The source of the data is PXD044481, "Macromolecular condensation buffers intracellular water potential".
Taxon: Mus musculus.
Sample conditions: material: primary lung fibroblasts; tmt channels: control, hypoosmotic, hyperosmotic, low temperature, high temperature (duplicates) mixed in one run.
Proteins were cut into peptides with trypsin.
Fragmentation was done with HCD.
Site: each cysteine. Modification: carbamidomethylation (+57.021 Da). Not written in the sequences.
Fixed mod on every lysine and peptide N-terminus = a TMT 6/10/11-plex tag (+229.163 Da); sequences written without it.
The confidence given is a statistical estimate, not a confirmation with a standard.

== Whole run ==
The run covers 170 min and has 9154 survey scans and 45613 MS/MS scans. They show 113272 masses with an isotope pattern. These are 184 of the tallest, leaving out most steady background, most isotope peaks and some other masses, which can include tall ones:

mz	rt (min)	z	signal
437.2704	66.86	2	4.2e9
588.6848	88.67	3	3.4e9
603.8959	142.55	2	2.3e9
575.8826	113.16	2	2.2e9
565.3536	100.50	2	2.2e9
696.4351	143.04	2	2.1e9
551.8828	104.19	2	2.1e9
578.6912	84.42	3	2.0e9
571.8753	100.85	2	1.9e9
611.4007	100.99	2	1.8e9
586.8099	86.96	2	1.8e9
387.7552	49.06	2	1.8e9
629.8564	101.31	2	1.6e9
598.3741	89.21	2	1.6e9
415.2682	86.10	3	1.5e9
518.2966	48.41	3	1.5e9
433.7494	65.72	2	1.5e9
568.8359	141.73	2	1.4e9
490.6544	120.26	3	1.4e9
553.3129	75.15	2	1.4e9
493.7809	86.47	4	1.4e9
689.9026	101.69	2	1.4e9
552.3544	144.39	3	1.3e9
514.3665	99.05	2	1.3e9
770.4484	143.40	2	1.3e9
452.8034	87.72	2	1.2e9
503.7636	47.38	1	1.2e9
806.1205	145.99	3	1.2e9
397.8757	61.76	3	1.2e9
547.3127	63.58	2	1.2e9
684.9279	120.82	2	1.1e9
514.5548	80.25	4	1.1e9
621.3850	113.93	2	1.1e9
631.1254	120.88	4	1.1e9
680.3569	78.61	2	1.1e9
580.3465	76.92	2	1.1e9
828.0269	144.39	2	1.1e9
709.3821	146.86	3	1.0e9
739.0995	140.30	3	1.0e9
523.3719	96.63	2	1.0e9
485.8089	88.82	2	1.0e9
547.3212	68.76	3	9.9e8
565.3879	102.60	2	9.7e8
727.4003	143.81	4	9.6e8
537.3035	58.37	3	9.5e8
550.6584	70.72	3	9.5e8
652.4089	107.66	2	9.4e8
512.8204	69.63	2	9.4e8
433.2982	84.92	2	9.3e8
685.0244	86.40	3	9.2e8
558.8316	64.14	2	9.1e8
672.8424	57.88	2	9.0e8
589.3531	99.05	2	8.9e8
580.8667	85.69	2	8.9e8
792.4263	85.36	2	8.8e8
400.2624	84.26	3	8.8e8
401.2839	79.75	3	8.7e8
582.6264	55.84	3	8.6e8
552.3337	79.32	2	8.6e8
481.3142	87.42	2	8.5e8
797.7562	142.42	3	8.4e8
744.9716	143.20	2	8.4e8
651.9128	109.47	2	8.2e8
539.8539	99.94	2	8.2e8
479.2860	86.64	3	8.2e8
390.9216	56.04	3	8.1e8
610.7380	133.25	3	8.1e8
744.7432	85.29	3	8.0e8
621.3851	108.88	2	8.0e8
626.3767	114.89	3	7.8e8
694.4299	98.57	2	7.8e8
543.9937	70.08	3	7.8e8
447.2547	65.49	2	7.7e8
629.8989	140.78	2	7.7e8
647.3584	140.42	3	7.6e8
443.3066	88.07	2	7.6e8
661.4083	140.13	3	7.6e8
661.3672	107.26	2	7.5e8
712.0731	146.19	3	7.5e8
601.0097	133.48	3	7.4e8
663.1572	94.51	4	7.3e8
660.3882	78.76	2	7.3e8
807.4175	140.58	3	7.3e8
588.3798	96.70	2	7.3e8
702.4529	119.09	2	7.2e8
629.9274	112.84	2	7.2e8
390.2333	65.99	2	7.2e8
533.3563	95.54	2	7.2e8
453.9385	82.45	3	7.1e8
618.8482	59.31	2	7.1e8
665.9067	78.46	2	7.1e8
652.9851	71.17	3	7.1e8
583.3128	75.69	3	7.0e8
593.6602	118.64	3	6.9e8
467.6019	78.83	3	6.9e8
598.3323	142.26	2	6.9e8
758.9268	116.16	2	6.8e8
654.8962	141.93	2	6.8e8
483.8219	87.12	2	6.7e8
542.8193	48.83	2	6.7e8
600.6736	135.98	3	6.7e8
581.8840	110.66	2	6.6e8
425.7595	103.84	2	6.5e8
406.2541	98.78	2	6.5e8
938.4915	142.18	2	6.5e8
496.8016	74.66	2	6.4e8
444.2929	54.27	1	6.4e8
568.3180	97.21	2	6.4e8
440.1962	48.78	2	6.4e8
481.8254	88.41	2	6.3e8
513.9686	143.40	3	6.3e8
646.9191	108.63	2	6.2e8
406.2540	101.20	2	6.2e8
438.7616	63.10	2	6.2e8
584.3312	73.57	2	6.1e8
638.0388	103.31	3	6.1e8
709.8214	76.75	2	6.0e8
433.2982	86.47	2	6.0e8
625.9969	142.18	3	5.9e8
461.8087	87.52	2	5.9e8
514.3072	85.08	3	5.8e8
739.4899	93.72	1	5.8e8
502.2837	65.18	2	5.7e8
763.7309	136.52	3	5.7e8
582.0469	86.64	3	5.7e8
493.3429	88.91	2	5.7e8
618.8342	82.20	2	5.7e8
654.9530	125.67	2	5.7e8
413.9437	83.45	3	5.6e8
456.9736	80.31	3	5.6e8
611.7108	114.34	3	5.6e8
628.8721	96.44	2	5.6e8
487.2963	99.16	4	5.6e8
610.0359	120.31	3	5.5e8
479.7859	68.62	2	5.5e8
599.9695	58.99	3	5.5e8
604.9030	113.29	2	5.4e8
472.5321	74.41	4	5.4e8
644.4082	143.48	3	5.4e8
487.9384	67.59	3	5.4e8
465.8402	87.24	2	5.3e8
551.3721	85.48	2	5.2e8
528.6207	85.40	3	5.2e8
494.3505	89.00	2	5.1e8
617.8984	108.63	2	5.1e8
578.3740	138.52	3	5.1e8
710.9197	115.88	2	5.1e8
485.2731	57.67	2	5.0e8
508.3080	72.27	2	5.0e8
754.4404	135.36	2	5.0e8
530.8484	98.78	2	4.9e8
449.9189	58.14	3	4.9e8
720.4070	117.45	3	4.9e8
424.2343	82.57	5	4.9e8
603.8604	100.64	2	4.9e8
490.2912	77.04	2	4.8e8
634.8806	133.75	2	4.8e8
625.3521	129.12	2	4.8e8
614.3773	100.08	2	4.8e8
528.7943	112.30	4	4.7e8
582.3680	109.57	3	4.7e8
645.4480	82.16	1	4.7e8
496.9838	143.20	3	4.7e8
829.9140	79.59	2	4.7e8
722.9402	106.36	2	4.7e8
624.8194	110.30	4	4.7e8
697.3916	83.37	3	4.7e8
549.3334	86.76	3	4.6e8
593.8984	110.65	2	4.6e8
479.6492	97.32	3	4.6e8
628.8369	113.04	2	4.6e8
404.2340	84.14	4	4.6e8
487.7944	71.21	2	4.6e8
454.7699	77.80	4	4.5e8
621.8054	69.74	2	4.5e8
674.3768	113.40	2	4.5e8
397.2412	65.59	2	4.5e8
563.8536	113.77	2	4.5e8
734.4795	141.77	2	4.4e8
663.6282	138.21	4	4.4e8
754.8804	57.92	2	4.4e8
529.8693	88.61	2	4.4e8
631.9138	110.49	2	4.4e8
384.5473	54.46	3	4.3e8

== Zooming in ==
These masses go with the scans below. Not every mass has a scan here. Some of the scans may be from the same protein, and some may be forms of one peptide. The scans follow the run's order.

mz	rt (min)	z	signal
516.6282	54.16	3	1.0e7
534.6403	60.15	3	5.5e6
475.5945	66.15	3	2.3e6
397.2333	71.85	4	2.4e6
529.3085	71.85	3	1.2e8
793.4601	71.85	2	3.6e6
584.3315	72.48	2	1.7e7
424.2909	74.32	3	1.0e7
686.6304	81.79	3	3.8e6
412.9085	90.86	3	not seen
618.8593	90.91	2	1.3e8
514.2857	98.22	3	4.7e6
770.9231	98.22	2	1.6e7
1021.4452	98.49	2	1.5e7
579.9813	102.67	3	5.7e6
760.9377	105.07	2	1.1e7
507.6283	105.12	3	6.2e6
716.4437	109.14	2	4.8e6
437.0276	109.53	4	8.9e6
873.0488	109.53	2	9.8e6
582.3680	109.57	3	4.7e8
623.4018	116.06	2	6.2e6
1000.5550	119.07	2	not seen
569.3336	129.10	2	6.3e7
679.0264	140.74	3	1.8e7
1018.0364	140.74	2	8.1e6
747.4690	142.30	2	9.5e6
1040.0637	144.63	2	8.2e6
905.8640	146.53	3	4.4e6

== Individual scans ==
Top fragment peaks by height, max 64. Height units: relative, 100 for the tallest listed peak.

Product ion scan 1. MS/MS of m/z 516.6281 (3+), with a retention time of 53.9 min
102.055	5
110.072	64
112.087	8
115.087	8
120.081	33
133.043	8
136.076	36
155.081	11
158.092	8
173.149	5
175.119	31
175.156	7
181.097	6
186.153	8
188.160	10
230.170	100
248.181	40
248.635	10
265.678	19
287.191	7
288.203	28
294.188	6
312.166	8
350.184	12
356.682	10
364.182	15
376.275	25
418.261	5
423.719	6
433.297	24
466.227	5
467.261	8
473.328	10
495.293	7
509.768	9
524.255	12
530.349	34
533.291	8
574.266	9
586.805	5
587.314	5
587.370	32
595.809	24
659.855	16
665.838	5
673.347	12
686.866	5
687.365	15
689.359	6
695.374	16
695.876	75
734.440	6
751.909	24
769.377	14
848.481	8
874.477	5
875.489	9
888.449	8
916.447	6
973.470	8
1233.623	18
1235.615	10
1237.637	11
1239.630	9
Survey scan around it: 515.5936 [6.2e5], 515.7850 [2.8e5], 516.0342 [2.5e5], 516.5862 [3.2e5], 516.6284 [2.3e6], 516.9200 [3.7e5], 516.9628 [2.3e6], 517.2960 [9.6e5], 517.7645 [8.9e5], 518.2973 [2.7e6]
Proposed peptide: GGGDR(+28.03)GGFGPGK [85%]; anything else [15%]
Protein: RNA-binding protein FUS (Fus, P56959)
Annotation:
120.081 → imm(F)
230.170 → cleaved tag
265.678 → y3²⁺
287.191 → b1
294.188 → y4²⁺
376.275 → y1
433.297 → y2
509.768 → b9²⁺
530.349 → y3
586.805 → b11²⁺
587.370 → y4
734.440 → y5
848.481 → y7

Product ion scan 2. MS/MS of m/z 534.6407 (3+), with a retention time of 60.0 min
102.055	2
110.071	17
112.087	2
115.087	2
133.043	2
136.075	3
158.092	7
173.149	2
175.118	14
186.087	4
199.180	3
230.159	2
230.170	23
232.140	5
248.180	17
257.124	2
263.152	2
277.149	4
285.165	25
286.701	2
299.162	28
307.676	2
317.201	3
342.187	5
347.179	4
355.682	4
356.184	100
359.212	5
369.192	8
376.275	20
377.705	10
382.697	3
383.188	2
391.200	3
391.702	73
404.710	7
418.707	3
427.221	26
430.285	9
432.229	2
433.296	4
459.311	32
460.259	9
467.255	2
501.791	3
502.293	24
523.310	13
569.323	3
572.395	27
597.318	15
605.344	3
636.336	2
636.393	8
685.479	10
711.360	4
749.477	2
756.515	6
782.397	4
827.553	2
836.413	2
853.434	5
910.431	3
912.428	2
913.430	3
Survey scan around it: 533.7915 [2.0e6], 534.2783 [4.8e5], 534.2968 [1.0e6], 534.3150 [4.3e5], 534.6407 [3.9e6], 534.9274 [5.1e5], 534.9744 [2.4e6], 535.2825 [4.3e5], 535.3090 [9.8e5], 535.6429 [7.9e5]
Proposed peptide: ETHNAAIIM(+15.99)K [99%]
Protein: Glia maturation factor beta (Gmfb, Q9CQI3)
Annotation:
102.055 → imm(E)
110.071 → imm(H)
158.092 → internal-NA-CO
186.087 → internal-NA
230.170 → cleaved tag
257.124 → internal-NAA
299.162 → b3²⁺
347.179 → b4-H2O²⁺
356.184 → b4²⁺
359.212 → b1
376.275 → y1
382.697 → b5-H2O²⁺
383.188 → b5-NH3²⁺
391.702 → b5²⁺
418.707 → b6-NH3²⁺
427.221 → b6²⁺
459.311 → y2-CH4SO
460.259 → b2
523.310 → y2
569.323 → a3
572.395 → y3-CH4SO
597.318 → b3
636.393 → y3
685.479 → y4-CH4SO
711.360 → b4
749.477 → y4
756.515 → y5-CH4SO
782.397 → b5
827.553 → y6-CH4SO
836.413 → b6-NH3
853.434 → b6

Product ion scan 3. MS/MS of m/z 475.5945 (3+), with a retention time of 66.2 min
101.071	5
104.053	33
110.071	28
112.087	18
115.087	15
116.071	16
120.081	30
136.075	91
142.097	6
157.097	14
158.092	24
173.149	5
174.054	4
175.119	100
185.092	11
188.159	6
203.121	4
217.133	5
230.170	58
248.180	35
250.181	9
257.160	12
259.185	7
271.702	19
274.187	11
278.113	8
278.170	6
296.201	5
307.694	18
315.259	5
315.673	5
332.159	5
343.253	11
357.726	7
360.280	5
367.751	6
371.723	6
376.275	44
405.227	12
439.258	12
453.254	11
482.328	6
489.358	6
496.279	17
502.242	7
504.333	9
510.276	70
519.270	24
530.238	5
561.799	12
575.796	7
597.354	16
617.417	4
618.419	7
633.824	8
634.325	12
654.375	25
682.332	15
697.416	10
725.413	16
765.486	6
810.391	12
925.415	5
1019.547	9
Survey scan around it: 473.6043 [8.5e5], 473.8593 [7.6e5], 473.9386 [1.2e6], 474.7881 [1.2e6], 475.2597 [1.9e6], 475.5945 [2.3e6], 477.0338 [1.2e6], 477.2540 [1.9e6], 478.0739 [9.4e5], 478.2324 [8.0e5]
Proposed peptide: LRDGAYNMVR as its M+1 isotope [99%]
Protein: Rho family-interacting cell polarization regulator 1 (Ripor1, Q68FE6)
Annotation:
104.053 → imm(M)
112.087 → imm(R-NH3)
136.075 → imm(Y)
158.092 → y1-NH3
175.119 → y1
230.170 → cleaved tag
250.181 → b2²⁺
257.160 → y2-NH3
274.187 → y2
278.113 → internal-YN
307.694 → b3²⁺
315.259 → a1
343.253 → b1
371.723 → b5²⁺
405.227 → y3
453.254 → b6²⁺
482.328 → b2-NH3
502.242 → y4-NH3
510.276 → b7²⁺
519.270 → y4
575.796 → b8²⁺
597.354 → b3-NH3
654.375 → b4-NH3
682.332 → y5
725.413 → b5-NH3
810.391 → y7
925.415 → y8
1019.547 → b7

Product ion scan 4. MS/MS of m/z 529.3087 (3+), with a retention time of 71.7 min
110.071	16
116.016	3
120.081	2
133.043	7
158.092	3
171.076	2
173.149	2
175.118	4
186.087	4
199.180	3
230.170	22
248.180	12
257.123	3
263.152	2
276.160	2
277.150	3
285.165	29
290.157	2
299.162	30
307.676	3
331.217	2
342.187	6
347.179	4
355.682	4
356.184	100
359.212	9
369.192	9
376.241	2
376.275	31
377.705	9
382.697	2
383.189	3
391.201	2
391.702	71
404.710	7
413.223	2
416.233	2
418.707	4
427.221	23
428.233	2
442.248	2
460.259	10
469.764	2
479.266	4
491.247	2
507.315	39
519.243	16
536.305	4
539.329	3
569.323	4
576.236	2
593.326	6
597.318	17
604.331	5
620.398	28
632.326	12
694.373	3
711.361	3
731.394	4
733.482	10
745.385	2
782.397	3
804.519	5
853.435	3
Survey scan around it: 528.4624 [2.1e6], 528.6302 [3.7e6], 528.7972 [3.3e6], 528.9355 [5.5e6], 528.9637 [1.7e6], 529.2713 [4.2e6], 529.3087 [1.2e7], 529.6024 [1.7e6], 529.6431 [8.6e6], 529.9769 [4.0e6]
Relative to scan 2, this peptide measures about 16.00 Da lighter. Shared peaks include that scan's b3²⁺, b4, b4²⁺, b5, b5²⁺, b6, b6²⁺ and y1. Moved by the same mass: scan 2's y2 to 507.315, y3 to 620.398, y4 to 733.482.
Proposed peptide: ETHNAAIIMK [99%]
Protein: Glia maturation factor beta (Gmfb, Q9CQI3)
Annotation:
110.071 → imm(H)
158.092 → internal-NA-CO
186.087 → internal-NA
230.170 → cleaved tag
257.123 → internal-NAA
290.157 → b3-H2O²⁺
299.162 → b3²⁺
331.217 → a1
347.179 → b4-H2O²⁺
356.184 → b4²⁺
359.212 → b1
376.275 → y1
382.697 → b5-H2O²⁺
383.189 → b5-NH3²⁺
391.702 → b5²⁺
418.707 → b6-NH3²⁺
427.221 → b6²⁺
442.248 → b2-H2O
460.259 → b2
507.315 → y2
569.323 → a3
597.318 → b3
620.398 → y3
711.361 → b4
733.482 → y4
782.397 → b5
804.519 → y5
853.435 → b6

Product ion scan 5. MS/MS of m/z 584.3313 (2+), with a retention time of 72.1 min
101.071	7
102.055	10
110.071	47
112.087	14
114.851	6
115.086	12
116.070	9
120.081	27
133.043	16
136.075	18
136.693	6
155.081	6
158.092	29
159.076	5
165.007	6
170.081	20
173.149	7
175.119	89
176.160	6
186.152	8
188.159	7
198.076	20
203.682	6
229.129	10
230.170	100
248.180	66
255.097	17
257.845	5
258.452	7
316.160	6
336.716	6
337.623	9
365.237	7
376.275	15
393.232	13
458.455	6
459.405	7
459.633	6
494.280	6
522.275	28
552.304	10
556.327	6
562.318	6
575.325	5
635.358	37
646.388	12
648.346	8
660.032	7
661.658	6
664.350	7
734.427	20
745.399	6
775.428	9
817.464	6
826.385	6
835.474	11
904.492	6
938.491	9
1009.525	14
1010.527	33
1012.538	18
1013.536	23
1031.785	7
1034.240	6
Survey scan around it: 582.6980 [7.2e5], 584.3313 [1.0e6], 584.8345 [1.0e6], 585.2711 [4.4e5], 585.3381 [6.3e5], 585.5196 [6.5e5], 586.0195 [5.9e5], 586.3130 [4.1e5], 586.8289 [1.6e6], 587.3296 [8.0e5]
Proposed peptide: YELVTSAR [99%]
Protein: Cytochrome P450 20A1 (Cyp20a1, Q8BKE6)
Annotation:
102.055 → imm(E)
112.087 → imm(R-NH3)
136.075 → imm(Y)
158.092 → y1-NH3
175.119 → y1
229.129 → y2-NH3
230.170 → cleaved tag
316.160 → y3-NH3
365.237 → a1
393.232 → b1
494.280 → a2
522.275 → b2
575.325 → prec-H2O²⁺
635.358 → b3
646.388 → y6
734.427 → b4
775.428 → y7
817.464 → b5-H2O
835.474 → b5
904.492 → b6-H2O

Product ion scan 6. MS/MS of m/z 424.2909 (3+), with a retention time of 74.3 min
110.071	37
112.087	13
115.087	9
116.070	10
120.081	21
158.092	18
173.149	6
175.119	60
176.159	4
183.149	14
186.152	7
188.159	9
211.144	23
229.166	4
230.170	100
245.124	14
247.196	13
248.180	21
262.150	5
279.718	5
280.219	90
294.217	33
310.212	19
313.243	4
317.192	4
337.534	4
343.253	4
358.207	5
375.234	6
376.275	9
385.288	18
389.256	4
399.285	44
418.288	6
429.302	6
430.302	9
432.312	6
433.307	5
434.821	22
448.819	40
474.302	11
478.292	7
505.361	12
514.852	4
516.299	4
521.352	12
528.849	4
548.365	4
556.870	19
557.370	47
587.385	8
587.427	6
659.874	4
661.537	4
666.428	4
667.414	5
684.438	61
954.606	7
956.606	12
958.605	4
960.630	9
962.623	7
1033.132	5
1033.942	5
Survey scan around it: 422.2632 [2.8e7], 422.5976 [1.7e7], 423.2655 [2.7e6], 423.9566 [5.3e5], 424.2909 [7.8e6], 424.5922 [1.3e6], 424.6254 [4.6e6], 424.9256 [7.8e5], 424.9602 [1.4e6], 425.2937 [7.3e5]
Proposed peptide: KPLVLSR [99%]
Protein: Rho family-interacting cell polarization regulator 1 (Ripor1, Q68FE6)
Annotation:
112.087 → imm(R-NH3)
158.092 → y1-NH3
175.119 → y1
230.170 → cleaved tag
245.124 → y2-NH3
262.150 → y2
294.217 → b1²⁺
310.212 → internal-PLV
358.207 → y3-NH3
375.234 → y3
399.285 → b3²⁺
418.288 → prec-H2O³⁺
448.819 → b4²⁺
474.302 → y4
505.361 → b5²⁺
587.385 → y5
587.427 → b1
666.428 → y6-H2O
667.414 → y6-NH3
684.438 → y6

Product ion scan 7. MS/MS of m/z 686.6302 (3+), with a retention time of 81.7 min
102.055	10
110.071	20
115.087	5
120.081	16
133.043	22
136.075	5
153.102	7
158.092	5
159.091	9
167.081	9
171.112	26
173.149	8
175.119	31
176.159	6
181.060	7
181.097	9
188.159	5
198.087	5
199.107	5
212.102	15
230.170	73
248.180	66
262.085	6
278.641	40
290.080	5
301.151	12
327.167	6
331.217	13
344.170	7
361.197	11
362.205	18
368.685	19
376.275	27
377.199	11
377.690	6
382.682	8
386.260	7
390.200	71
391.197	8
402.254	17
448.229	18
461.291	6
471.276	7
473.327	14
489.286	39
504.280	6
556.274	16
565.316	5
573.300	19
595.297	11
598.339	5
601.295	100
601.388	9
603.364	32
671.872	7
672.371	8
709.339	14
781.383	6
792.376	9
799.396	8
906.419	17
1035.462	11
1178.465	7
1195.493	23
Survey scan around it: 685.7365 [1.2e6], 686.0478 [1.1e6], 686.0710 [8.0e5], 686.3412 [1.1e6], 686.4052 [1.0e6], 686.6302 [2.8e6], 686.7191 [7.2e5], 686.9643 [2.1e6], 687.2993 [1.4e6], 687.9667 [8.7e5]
Proposed peptide: CPNPTCENM(+15.99)NFSWR [99%]
Protein: RNA-binding protein FUS (Fus, P56959)
Annotation:
102.055 → imm(E)
120.081 → imm(F)
133.043 → imm(C(cam))
158.092 → y1-NH3
159.091 → imm(W)
175.119 → y1
230.170 → cleaved tag
344.170 → y2-NH3
361.197 → y2
362.205 → a1
390.200 → b1
448.229 → y3
573.300 → a3
595.297 → y4
601.295 → b3
709.339 → y5
781.383 → b5-H2O
792.376 → y6-CH4SO
799.396 → b5
906.419 → y7-CH4SO
1035.462 → y8-CH4SO
1195.493 → y9-CH4SO

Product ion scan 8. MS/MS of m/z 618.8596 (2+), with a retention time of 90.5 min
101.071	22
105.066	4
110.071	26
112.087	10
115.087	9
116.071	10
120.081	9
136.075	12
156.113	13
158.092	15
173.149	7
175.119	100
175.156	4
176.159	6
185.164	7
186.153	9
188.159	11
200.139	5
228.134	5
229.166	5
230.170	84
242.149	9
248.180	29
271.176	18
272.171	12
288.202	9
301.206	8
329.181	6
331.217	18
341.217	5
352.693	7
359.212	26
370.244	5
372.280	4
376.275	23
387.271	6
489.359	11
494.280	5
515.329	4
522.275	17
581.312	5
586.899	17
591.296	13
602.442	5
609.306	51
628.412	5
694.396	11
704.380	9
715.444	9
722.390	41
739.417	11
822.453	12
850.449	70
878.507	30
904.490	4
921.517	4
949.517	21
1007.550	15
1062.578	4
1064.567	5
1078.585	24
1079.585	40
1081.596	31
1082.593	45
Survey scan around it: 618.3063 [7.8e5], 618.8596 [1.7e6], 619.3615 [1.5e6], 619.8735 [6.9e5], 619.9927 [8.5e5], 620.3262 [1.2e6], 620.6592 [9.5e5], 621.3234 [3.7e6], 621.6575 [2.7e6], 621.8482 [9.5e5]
Proposed peptide: EYSLQVLR [99%]
Protein: Serine hydroxymethyltransferase, mitochondrial (Shmt2, Q9CZN7)
Annotation:
101.071 → imm(Q)
112.087 → imm(R-NH3)
136.075 → imm(Y)
158.092 → y1-NH3
175.119 → y1
200.139 → internal-QV-CO
228.134 → internal-QV
230.170 → cleaved tag
242.149 → internal-LQ
271.176 → y2-NH3
288.202 → y2
329.181 → internal-SLQ
331.217 → a1
341.217 → internal-LQV
359.212 → b1
370.244 → y3-NH3
387.271 → y3
494.280 → a2
515.329 → y4
522.275 → b2
581.312 → a3
591.296 → b3-H2O
609.306 → b3
628.412 → y5
694.396 → a4
704.380 → b4-H2O
715.444 → y6
722.390 → b4
822.453 → a5
850.449 → b5
878.507 → y7
921.517 → a6
949.517 → b6

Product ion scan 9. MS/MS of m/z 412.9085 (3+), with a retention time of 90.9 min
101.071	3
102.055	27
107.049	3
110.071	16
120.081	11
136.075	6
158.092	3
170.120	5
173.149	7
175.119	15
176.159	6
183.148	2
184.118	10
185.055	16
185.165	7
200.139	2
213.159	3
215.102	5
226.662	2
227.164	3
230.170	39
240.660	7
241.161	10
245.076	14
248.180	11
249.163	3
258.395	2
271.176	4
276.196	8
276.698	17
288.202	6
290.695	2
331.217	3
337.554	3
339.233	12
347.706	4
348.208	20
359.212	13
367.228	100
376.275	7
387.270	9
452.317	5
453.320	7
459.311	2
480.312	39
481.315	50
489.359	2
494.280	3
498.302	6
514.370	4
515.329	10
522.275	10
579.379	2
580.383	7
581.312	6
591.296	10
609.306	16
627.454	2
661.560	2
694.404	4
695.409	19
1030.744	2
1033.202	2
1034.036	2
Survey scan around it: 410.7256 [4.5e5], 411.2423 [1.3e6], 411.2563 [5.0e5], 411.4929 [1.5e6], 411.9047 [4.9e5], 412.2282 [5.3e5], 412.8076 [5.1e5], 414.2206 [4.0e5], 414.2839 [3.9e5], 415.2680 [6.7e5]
The same neutral mass as scan 8, in a different charge state and at about the same time. Shared peaks include scan 8's b1, b2, b3, y1, y2, y3 and y4.
Proposed peptide: EYSLQVLR [99%]
Protein: Serine hydroxymethyltransferase, mitochondrial (Shmt2, Q9CZN7)
Annotation:
101.071 → imm(Q)
102.055 → imm(E)
136.075 → imm(Y)
158.092 → y1-NH3
175.119 → y1
230.170 → cleaved tag
271.176 → y2-NH3
288.202 → y2
331.217 → a1
359.212 → b1
387.270 → y3
494.280 → a2
498.302 → y4-NH3
515.329 → y4
522.275 → b2
581.312 → a3
591.296 → b3-H2O
609.306 → b3

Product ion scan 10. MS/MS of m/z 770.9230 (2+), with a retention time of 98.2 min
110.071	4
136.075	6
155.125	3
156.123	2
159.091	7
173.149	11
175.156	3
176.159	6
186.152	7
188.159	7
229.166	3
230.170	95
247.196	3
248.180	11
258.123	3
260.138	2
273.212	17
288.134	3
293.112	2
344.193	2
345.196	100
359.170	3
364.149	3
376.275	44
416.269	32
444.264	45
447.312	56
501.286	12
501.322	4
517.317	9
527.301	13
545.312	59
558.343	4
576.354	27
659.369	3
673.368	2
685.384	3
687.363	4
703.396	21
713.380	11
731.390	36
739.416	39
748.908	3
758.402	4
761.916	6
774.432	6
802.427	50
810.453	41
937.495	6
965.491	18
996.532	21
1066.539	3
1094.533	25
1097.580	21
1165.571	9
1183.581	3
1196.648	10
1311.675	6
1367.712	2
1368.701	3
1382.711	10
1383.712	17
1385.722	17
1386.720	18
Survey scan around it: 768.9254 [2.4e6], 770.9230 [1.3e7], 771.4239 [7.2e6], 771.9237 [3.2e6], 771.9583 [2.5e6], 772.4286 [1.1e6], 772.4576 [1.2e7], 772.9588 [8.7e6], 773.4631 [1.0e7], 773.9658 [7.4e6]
Proposed peptide: DVTWAYEAK [99%]
Protein: Tissue factor (F3, P20352)
Annotation:
136.075 → imm(Y)
159.091 → imm(W)
230.170 → cleaved tag
258.123 → internal-WA
260.138 → internal-TW-CO
288.134 → internal-TW
293.112 → internal-YE
345.196 → b1
359.170 → internal-TWA
364.149 → internal-AYE
376.275 → y1
416.269 → a2
444.264 → b2
447.312 → y2
517.317 → a3
527.301 → b3-H2O
545.312 → b3
558.343 → y3-H2O
576.354 → y3
703.396 → a4
713.380 → b4-H2O
731.390 → b4
739.416 → y4
761.916 → prec-H2O²⁺
774.432 → a5
802.427 → b5
810.453 → y5
937.495 → a6
965.491 → b6
996.532 → y6
1066.539 → a7
1094.533 → b7
1097.580 → y7
1165.571 → b8
1196.648 → y8

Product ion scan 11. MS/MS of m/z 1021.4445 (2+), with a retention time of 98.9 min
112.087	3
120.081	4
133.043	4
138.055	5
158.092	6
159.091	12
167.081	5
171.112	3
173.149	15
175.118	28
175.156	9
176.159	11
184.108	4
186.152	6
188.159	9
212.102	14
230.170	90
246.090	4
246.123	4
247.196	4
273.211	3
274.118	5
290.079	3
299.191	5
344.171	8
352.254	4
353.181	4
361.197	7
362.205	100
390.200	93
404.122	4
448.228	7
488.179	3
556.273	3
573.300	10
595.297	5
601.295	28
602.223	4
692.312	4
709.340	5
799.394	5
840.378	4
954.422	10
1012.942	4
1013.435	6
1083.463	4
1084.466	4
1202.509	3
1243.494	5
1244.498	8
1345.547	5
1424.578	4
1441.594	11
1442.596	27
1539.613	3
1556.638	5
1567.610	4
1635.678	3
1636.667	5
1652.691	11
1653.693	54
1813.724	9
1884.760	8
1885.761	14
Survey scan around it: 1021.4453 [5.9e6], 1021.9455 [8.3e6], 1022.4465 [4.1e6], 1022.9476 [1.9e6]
Against scan 7, this peptide measures about 15.99 Da lighter. The peaks in common include that scan's b1, b3, b5, y1, y2, y3, y4 and y5.
Proposed peptide: CPNPTCENMNFSWR [99%]
Protein: RNA-binding protein FUS (Fus, P56959)
Annotation:
112.087 → imm(R-NH3)
120.081 → imm(F)
133.043 → imm(C(cam))
158.092 → y1-NH3
159.091 → imm(W)
175.118 → y1
184.108 → internal-PN-CO
212.102 → internal-PN
230.170 → cleaved tag
246.090 → internal-NM
246.123 → internal-SW-CO
274.118 → internal-SW
290.079 → internal-CE
344.171 → y2-NH3
361.197 → y2
362.205 → a1
390.200 → b1
404.122 → internal-CEN
448.228 → y3
488.179 → internal-PTCE
573.300 → a3
595.297 → y4
601.295 → b3
602.223 → internal-PTCEN
692.312 → y5-NH3
709.340 → y5
799.394 → b5
840.378 → y6
954.422 → y7
1083.463 → y8
1084.466 → y8 13C
1202.509 → b8
1243.494 → y9
1424.578 → y11-NH3
1441.594 → y11
1652.691 → y13

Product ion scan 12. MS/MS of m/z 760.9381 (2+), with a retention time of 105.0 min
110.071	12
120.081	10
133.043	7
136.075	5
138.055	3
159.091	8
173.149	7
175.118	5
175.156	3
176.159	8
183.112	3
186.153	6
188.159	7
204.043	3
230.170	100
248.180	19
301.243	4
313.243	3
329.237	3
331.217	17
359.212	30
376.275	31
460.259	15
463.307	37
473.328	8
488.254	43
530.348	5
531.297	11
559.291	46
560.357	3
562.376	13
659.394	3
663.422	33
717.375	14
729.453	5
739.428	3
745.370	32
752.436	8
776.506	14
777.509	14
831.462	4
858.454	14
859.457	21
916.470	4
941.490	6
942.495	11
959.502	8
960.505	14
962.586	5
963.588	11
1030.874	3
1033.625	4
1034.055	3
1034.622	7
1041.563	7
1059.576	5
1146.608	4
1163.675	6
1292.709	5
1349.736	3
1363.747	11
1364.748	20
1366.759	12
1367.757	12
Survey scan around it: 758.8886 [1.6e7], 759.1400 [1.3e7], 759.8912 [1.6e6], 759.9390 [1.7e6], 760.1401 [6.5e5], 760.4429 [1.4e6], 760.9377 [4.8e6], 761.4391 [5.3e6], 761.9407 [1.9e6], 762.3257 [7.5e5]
Proposed peptide: EEAWITVSK [99%]
Protein: Cytochrome P450 20A1 (Cyp20a1, Q8BKE6)
Annotation:
159.091 → imm(W)
230.170 → cleaved tag
331.217 → a1
359.212 → b1
376.275 → y1
460.259 → a2
463.307 → y2
488.254 → b2
531.297 → a3
559.291 → b3
562.376 → y3
663.422 → y4
717.375 → a4
745.370 → b4
776.506 → y5
858.454 → b5
941.490 → b6-H2O
959.502 → b6
962.586 → y6
1033.625 → y7

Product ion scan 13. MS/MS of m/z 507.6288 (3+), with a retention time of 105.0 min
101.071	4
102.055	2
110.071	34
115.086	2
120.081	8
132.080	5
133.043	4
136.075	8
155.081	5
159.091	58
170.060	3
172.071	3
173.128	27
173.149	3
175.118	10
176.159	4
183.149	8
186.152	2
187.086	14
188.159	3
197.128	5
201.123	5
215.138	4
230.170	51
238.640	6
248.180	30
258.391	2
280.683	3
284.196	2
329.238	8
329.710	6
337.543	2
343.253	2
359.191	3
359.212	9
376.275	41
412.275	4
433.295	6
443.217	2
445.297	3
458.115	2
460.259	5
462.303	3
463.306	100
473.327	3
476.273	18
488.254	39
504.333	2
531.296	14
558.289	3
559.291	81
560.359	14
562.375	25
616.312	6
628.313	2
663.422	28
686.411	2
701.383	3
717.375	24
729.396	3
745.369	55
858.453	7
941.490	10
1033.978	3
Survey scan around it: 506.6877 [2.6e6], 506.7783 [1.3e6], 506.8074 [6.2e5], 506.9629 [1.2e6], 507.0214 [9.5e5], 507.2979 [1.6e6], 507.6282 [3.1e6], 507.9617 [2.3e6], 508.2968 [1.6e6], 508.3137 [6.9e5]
Same neutral mass as scan 12, at another charge and at about the same time. The peaks in common include scan 12's b2, b3, b4, b5, y1, y2, y3 and y4.
Proposed peptide: EEAWITVSK [99%]
Protein: Cytochrome P450 20A1 (Cyp20a1, Q8BKE6)
Annotation:
102.055 → imm(E)
159.091 → imm(W)
173.128 → internal-TV-CO
197.128 → internal-IT-H2O
201.123 → internal-TV
215.138 → internal-IT
230.170 → cleaved tag
359.212 → b1
376.275 → y1
445.297 → y2-H2O
460.259 → a2
463.306 → y2
488.254 → b2
531.296 → a3
559.291 → b3
562.375 → y3
663.422 → y4
717.375 → a4
745.369 → b4
858.453 → b5
941.490 → b6-H2O

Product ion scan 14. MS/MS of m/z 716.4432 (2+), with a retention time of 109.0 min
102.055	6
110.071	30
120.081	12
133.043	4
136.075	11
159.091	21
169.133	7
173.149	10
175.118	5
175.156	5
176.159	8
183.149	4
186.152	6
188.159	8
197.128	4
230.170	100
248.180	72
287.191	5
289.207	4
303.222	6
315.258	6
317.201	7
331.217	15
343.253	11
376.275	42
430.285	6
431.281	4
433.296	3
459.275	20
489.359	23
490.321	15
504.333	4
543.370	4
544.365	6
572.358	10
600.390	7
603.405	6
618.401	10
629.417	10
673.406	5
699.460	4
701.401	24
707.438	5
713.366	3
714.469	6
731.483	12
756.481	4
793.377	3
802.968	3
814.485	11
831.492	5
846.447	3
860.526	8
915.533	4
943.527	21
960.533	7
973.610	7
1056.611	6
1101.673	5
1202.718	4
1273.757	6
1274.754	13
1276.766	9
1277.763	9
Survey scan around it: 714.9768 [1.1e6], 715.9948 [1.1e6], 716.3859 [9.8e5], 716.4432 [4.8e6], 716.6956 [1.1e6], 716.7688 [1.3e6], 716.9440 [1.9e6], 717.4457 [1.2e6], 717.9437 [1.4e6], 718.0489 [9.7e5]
Proposed peptide: TQLELELK [99%]
Protein: Isoform 2 of Protein RUFY3 (Rufy3, Q9D394-2) (or a close relative)
Annotation:
102.055 → imm(E)
230.170 → cleaved tag
303.222 → a1
331.217 → b1
376.275 → y1
431.281 → a2
459.275 → b2
489.359 → y2
544.365 → a3
572.358 → b3
600.390 → y3-H2O
618.401 → y3
673.406 → a4
701.401 → b4
707.438 → prec-H2O²⁺
731.483 → y4
814.485 → b5
860.526 → y5
915.533 → a6
943.527 → b6
973.610 → y6
1056.611 → b7
1101.673 → y7

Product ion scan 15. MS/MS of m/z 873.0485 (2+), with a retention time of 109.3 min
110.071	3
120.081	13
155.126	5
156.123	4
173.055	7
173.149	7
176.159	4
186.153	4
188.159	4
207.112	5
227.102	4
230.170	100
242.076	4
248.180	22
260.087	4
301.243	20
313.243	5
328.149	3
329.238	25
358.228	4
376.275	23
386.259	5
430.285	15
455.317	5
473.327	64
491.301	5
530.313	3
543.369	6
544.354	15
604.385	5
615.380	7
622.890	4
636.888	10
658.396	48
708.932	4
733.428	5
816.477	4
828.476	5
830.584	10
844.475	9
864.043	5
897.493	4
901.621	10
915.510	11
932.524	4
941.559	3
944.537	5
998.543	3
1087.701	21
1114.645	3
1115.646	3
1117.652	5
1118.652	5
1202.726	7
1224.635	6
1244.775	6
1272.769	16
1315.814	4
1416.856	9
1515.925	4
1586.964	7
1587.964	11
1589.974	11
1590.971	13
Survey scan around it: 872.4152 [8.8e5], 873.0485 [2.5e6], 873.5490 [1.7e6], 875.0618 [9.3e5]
Proposed peptide: VTLDWAKPK [99%]
Protein: Nucleolin (Ncl, P09405)
Annotation:
230.170 → cleaved tag
301.243 → a1
329.238 → b1
376.275 → y1
430.285 → b2
455.317 → y2-H2O
473.327 → y2
543.369 → b3
544.354 → y5²⁺
615.380 → internal-WAK
636.888 → b7²⁺
658.396 → b4
708.932 → y8²⁺
816.477 → a5
830.584 → y3
844.475 → b5
864.043 → prec-H2O²⁺
897.493 → b6-H2O
901.621 → y4
915.510 → b6
1087.701 → y5
1202.726 → y6
1244.775 → a7
1272.769 → b7
1315.814 → y7
1416.856 → y8

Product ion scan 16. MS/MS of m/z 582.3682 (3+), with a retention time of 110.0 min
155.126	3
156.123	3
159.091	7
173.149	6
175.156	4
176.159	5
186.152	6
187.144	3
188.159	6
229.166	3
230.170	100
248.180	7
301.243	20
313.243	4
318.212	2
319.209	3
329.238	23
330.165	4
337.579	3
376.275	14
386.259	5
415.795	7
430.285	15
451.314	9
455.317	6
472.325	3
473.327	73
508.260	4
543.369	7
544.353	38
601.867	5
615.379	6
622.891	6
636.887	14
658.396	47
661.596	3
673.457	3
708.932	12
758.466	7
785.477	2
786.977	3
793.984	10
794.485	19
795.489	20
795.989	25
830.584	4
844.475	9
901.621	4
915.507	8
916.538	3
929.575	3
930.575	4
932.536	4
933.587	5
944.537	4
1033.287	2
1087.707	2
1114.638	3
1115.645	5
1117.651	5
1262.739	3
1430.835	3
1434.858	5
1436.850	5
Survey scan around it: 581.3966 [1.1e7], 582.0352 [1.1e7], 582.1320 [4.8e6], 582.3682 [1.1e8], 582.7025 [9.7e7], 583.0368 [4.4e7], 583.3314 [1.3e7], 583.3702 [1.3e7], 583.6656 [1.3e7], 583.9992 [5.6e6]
Same neutral mass as scan 15, in a different charge state. Recurring here: scan 15's b7²⁺, y1, y2, y3, y4, y5, y5²⁺ and y8²⁺.
Proposed peptide: VTLDWAKPK [99%]
Protein: Nucleolin (Ncl, P09405)
Annotation:
159.091 → imm(W)
230.170 → cleaved tag
301.243 → a1
329.238 → b1
330.165 → internal-TLD
376.275 → y1
415.795 → y3²⁺
430.285 → b2
451.314 → y4²⁺
455.317 → y2-H2O
473.327 → y2
543.369 → b3
544.353 → y5²⁺
601.867 → y6²⁺
615.379 → internal-WAK
636.887 → b7²⁺
658.396 → b4
708.932 → y8²⁺
830.584 → y3
844.475 → b5
901.621 → y4
915.507 → b6
1087.707 → y5

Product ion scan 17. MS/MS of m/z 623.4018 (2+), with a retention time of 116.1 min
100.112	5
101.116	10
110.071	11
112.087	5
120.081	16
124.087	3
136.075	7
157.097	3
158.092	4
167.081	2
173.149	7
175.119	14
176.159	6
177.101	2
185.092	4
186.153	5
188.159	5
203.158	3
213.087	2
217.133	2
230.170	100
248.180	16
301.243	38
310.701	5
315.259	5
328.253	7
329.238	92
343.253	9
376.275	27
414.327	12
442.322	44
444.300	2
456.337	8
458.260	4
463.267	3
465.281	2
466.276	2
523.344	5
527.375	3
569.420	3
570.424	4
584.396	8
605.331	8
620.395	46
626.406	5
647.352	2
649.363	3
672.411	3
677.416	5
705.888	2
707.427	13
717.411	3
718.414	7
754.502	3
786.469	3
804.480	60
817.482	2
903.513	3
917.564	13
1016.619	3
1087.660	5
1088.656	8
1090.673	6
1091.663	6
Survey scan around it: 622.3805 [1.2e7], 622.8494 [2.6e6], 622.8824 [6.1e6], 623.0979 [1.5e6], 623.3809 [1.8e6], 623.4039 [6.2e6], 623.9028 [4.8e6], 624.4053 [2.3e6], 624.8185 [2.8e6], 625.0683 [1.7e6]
Proposed peptide: VIPSPFK [90%]
Protein: Serine hydroxymethyltransferase, mitochondrial (Shmt2, Q9CZN7)
Annotation:
120.081 → imm(F)
157.097 → internal-PS-CO
167.081 → internal-PS-H2O
185.092 → internal-PS
230.170 → cleaved tag
301.243 → a1
329.238 → b1
376.275 → y1
414.327 → a2
442.322 → b2
523.344 → y2
620.395 → y3
626.406 → b4
707.427 → y4
786.469 → y5-H2O
804.480 → y5
917.564 → y6

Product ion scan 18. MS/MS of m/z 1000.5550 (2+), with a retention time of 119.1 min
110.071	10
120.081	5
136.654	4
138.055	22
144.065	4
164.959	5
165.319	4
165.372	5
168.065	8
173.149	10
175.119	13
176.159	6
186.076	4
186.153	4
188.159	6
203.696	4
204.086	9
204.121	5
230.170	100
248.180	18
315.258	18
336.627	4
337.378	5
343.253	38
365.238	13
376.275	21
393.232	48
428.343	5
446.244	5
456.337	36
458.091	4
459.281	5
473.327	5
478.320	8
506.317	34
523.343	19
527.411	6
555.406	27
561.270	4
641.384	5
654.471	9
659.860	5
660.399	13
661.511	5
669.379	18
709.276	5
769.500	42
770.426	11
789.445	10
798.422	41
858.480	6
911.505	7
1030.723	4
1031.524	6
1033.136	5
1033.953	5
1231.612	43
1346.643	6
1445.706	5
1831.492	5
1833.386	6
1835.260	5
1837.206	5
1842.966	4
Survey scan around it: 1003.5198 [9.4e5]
Proposed peptide: LLVVDPETDEHFK [99%]
Protein: Na(+)/H(+) exchange regulatory cofactor NHE-RF2 (Nherf2, Q9JHL1)
Annotation:
110.071 → imm(H)
120.081 → imm(F)
230.170 → cleaved tag
315.258 → a1
343.253 → b1
376.275 → y1
428.343 → a2
456.337 → b2
506.317 → y2-NH3
523.343 → y2
527.411 → a3
555.406 → b3
654.471 → b4
660.399 → y3
709.276 → internal-PETDEH
769.500 → b5
789.445 → y4
1231.612 → y8
1346.643 → y9
1445.706 → y10

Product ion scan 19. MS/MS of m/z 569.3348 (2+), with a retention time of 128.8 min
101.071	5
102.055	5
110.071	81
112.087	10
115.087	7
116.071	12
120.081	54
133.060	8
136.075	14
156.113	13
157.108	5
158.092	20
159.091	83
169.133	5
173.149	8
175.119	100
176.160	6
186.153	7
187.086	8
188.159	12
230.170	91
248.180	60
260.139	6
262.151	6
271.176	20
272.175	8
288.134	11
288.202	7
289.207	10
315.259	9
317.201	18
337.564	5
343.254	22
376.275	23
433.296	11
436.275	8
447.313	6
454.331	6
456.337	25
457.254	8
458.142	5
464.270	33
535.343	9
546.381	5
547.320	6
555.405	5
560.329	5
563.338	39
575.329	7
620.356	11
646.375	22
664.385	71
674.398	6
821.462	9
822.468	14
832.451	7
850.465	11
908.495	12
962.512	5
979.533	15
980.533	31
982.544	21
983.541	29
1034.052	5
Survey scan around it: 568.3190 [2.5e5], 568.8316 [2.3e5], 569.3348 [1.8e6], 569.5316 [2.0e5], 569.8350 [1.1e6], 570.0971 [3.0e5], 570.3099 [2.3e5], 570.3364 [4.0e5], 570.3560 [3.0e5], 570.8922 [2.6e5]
Proposed peptide: SFVTWLR [99%]
Protein: SEC24 homolog B, COPII coat complex component (Sec24b, Q80ZX0)
Annotation:
112.087 → imm(R-NH3)
120.081 → imm(F)
157.108 → y1-H2O
158.092 → y1-NH3
159.091 → imm(W)
175.119 → y1
230.170 → cleaved tag
260.139 → internal-TW-CO
271.176 → y2-NH3
288.134 → internal-TW
288.202 → y2
289.207 → a1
317.201 → b1
436.275 → a2
457.254 → y3-NH3
464.270 → b2
535.343 → a3
560.329 → prec-H2O²⁺
563.338 → b3
575.329 → y4
646.375 → b4-H2O
664.385 → b4
674.398 → y5
821.462 → y6
822.468 → a5
832.451 → b5-H2O
850.465 → b5

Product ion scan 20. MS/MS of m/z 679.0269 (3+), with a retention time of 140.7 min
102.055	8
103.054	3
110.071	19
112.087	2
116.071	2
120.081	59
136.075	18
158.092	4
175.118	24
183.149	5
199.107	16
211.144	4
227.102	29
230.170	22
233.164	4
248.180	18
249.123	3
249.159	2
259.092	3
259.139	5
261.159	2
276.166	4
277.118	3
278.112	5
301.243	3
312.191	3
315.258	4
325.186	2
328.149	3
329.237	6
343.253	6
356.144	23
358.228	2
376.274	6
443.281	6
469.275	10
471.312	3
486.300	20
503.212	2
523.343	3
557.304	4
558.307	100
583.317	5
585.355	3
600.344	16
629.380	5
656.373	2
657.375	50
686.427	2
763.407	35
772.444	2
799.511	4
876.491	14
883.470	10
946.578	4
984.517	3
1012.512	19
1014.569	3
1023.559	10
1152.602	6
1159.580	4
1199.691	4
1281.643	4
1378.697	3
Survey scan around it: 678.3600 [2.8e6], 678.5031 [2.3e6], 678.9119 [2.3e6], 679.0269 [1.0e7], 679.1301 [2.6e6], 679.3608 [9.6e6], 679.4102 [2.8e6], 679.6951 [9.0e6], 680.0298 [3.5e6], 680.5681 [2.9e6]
Proposed peptide: VNDVPEEFLYNPLTR [99%]
Protein: SEC24 homolog B, COPII coat complex component (Sec24b, Q80ZX0)
Annotation:
102.055 → imm(E)
112.087 → imm(R-NH3)
120.081 → imm(F)
136.075 → imm(Y)
158.092 → y1-NH3
175.118 → y1
183.149 → internal-PL-CO
199.107 → internal-PE-CO
211.144 → internal-PL
227.102 → internal-PE
230.170 → cleaved tag
233.164 → internal-FL-CO
249.123 → internal-EF-CO
259.092 → internal-EE
259.139 → y2-NH3
261.159 → internal-FL
276.166 → y2
277.118 → internal-EF
278.112 → internal-YN
301.243 → a1
312.191 → internal-PLT
325.186 → internal-NPL
329.237 → b1
356.144 → internal-PEE
443.281 → b2
469.275 → y4-NH3
486.300 → y4
503.212 → internal-PEEF
558.307 → b3
583.317 → y5-NH3
600.344 → y5
629.380 → a4
657.375 → b4
763.407 → y6
876.491 → y7
883.470 → b6
984.517 → a7
1012.512 → b7
1023.559 → y8
1152.602 → y9
1159.580 → b8
1281.643 → y10
1378.697 → y11
Likely co-fragmented peptide: LLETLFVHR (2+), giving b4 686.427, y6 772.444, b5 799.511, b6 946.578, y8 1014.569

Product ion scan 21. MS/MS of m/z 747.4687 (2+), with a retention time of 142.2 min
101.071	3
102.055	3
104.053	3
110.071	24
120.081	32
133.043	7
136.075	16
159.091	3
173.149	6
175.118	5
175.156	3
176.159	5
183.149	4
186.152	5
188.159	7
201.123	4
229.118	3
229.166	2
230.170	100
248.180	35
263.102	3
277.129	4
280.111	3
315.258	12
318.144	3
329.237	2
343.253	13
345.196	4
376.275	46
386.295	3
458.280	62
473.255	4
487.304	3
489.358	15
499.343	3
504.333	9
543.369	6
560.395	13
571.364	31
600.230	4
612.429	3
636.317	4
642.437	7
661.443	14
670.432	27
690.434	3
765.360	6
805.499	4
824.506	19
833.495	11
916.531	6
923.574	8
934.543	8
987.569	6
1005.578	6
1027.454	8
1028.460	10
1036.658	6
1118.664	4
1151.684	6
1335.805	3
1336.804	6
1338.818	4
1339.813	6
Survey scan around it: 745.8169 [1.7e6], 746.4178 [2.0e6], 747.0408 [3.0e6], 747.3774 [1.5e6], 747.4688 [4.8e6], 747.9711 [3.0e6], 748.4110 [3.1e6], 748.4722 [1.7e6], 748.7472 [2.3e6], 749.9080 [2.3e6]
Proposed peptide: LDLVYTALK [99%]
Protein: Rho family-interacting cell polarization regulator 1 (Ripor1, Q68FE6)
Annotation:
136.075 → imm(Y)
201.123 → internal-DL-CO
229.118 → internal-DL
230.170 → cleaved tag
315.258 → a1
343.253 → b1
376.275 → y1
458.280 → b2
489.358 → y2
543.369 → a3
560.395 → y3
571.364 → b3
642.437 → a4
661.443 → y4
670.432 → b4
805.499 → a5
824.506 → y5
833.495 → b5
916.531 → b6-H2O
923.574 → y6
934.543 → b6
987.569 → b7-H2O
1005.578 → b7
1036.658 → y7
1118.664 → b8
1151.684 → y8

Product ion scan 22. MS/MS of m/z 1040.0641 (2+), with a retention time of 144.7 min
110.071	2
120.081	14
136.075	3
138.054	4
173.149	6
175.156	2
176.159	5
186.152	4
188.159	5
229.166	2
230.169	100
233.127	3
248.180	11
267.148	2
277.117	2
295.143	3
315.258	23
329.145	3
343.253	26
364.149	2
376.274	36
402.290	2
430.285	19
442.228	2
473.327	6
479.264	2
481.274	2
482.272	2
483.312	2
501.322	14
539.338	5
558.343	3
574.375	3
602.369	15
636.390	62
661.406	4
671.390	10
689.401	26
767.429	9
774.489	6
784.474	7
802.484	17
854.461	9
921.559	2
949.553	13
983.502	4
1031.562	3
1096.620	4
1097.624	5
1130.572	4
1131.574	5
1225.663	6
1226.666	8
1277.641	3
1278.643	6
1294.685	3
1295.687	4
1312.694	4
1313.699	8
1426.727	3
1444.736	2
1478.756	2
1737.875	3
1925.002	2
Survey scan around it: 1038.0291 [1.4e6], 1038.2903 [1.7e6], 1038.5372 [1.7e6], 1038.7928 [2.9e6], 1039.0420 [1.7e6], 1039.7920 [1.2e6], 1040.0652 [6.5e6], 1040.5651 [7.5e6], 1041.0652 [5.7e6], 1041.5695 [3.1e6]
Proposed peptide: ISATSIFFESMPYK [99%]
Protein: Serine hydroxymethyltransferase, mitochondrial (Shmt2, Q9CZN7) (or a close relative)
Annotation:
120.081 → imm(F)
136.075 → imm(Y)
230.169 → cleaved tag
267.148 → internal-FF-CO
277.117 → internal-FE
295.143 → internal-FF
315.258 → a1
343.253 → b1
364.149 → internal-FES
376.274 → y1
402.290 → a2
430.285 → b2
473.327 → a3
483.312 → b3-H2O
501.322 → b3
539.338 → y2
574.375 → a4
602.369 → b4
636.390 → y3
661.406 → a5
671.390 → b5-H2O
689.401 → b5
767.429 → y4
774.489 → a6
784.474 → b6-H2O
802.484 → b6
854.461 → y5
921.559 → a7
949.553 → b7
983.502 → y6
1096.620 → b8
1097.624 → b8 13C
1130.572 → y7
1131.574 → y7 13C
1225.663 → b9
1226.666 → b9 13C
1277.641 → y8
1294.685 → b10-H2O
1295.687 → b10-H2O 13C
1312.694 → b10

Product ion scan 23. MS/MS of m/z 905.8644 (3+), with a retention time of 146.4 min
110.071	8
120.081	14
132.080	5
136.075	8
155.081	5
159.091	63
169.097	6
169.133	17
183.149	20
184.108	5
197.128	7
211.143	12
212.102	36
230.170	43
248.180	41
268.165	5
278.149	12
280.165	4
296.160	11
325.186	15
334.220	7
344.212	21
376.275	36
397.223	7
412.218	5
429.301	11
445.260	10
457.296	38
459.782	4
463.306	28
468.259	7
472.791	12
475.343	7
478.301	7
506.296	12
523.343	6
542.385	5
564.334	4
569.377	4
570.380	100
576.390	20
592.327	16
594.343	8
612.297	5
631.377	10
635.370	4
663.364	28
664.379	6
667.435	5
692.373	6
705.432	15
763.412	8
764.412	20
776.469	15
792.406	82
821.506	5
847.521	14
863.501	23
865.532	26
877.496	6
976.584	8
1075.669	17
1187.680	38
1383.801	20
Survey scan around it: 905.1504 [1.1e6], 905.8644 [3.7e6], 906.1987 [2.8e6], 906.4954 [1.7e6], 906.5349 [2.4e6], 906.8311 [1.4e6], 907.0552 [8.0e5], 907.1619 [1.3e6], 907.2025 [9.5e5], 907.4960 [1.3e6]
Proposed peptide: NILPPTPIWAPVPNLSAELSK [99%]
Protein: SEC24 homolog B, COPII coat complex component (Sec24b, Q80ZX0)
Annotation:
159.091 → imm(W)
169.097 → internal-AP
169.133 → internal-PV-CO
183.149 → internal-LP-CO
184.108 → internal-PN-CO
197.128 → internal-PV
211.143 → internal-LP
212.102 → internal-PN
230.170 → cleaved tag
268.165 → internal-APV
278.149 → internal-PPT-H2O
296.160 → internal-PPT
325.186 → internal-PNL
344.212 → b1
376.275 → y1
397.223 → internal-PIW
412.218 → internal-PNLS
429.301 → a2
457.296 → b2
463.306 → y2
468.259 → internal-PIWA
506.296 → internal-PPTPI
542.385 → a3
570.380 → b3
576.390 → y3
594.343 → y9²⁺
612.297 → internal-PNLSAE
635.370 → y10-NH3²⁺
664.379 → internal-PIWAPV
667.435 → b4
692.373 → internal-PPTPIW
705.432 → y4
776.469 → y5
847.521 → b6-H2O
863.501 → y6
865.532 → b6
877.496 → y14²⁺
976.584 → y7
1075.669 → b8
1187.680 → y9
1383.801 → y11

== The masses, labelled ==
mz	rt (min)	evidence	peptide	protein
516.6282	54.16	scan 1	GGGDR(+28.03)GGFGPGK	Fus
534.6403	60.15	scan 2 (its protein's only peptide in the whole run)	ETHNAAIIM(+15.99)K	Gmfb (rests on one peptide)
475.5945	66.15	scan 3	LRDGAYNMVR as its M+1 isotope	Ripor1
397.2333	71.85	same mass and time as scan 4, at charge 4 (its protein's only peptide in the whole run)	ETHNAAIIMK	Gmfb (rests on one peptide)
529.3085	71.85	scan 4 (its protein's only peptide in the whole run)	ETHNAAIIMK	Gmfb (rests on one peptide)
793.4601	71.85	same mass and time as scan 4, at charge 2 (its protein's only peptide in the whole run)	ETHNAAIIMK	Gmfb (rests on one peptide)
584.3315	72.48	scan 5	YELVTSAR	Cyp20a1
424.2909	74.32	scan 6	KPLVLSR	Ripor1
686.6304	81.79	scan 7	CPNPTCENM(+15.99)NFSWR	Fus
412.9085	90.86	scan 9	EYSLQVLR	Shmt2
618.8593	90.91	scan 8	EYSLQVLR	Shmt2
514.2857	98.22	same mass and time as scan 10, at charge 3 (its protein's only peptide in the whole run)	DVTWAYEAK	F3 (rests on one peptide)
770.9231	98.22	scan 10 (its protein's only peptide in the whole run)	DVTWAYEAK	F3 (rests on one peptide)
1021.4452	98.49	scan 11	CPNPTCENMNFSWR	Fus
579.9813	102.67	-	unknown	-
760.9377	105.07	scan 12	EEAWITVSK	Cyp20a1
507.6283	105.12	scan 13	EEAWITVSK	Cyp20a1
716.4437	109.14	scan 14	TQLELELK	Rufy3 (or a close relative)
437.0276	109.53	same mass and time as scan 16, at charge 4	VTLDWAKPK	Ncl
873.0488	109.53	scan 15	VTLDWAKPK	Ncl
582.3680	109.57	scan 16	VTLDWAKPK	Ncl
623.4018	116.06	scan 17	VIPSPFK	Shmt2
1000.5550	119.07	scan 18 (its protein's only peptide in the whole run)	LLVVDPETDEHFK	Nherf2 (rests on one peptide)
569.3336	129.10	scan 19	SFVTWLR	Sec24b
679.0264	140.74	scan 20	VNDVPEEFLYNPLTR	Sec24b
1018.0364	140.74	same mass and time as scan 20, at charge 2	VNDVPEEFLYNPLTR	Sec24b
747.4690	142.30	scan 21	LDLVYTALK	Ripor1
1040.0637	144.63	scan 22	ISATSIFFESMPYK	Shmt2 (or a close relative)
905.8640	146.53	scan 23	NILPPTPIWAPVPNLSAELSK	Sec24b

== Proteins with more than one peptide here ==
- Scans 1, 7 and 11: 2 peptides of RNA-binding protein FUS (Fus, P56959). These scans cover residues 421-434 and 491-502 of its 518 residues.
- Scans 3, 6 and 21: 3 peptides of Rho family-interacting cell polarization regulator 1 (Ripor1, Q68FE6). These scans cover residues 48-54, 74-82 and 152-161 of its 1223 residues.
- Scans 5, 12 and 13: 2 peptides of Cytochrome P450 20A1 (Cyp20a1, Q8BKE6). These scans cover residues 444-460 of its 462 residues.
- Scans 8, 9, 17 and 22: 3 peptides of Serine hydroxymethyltransferase, mitochondrial (Shmt2, Q9CZN7). These scans cover residues 183-196, 263-269 and 349-356 of its 504 residues. 1 of the peptides could also come from a close relative.
- Scans 19, 20 and 23: 3 peptides of SEC24 homolog B, COPII coat complex component (Sec24b, Q80ZX0). These scans cover residues 515-535, 615-629 and 1195-1201 of its 1251 residues.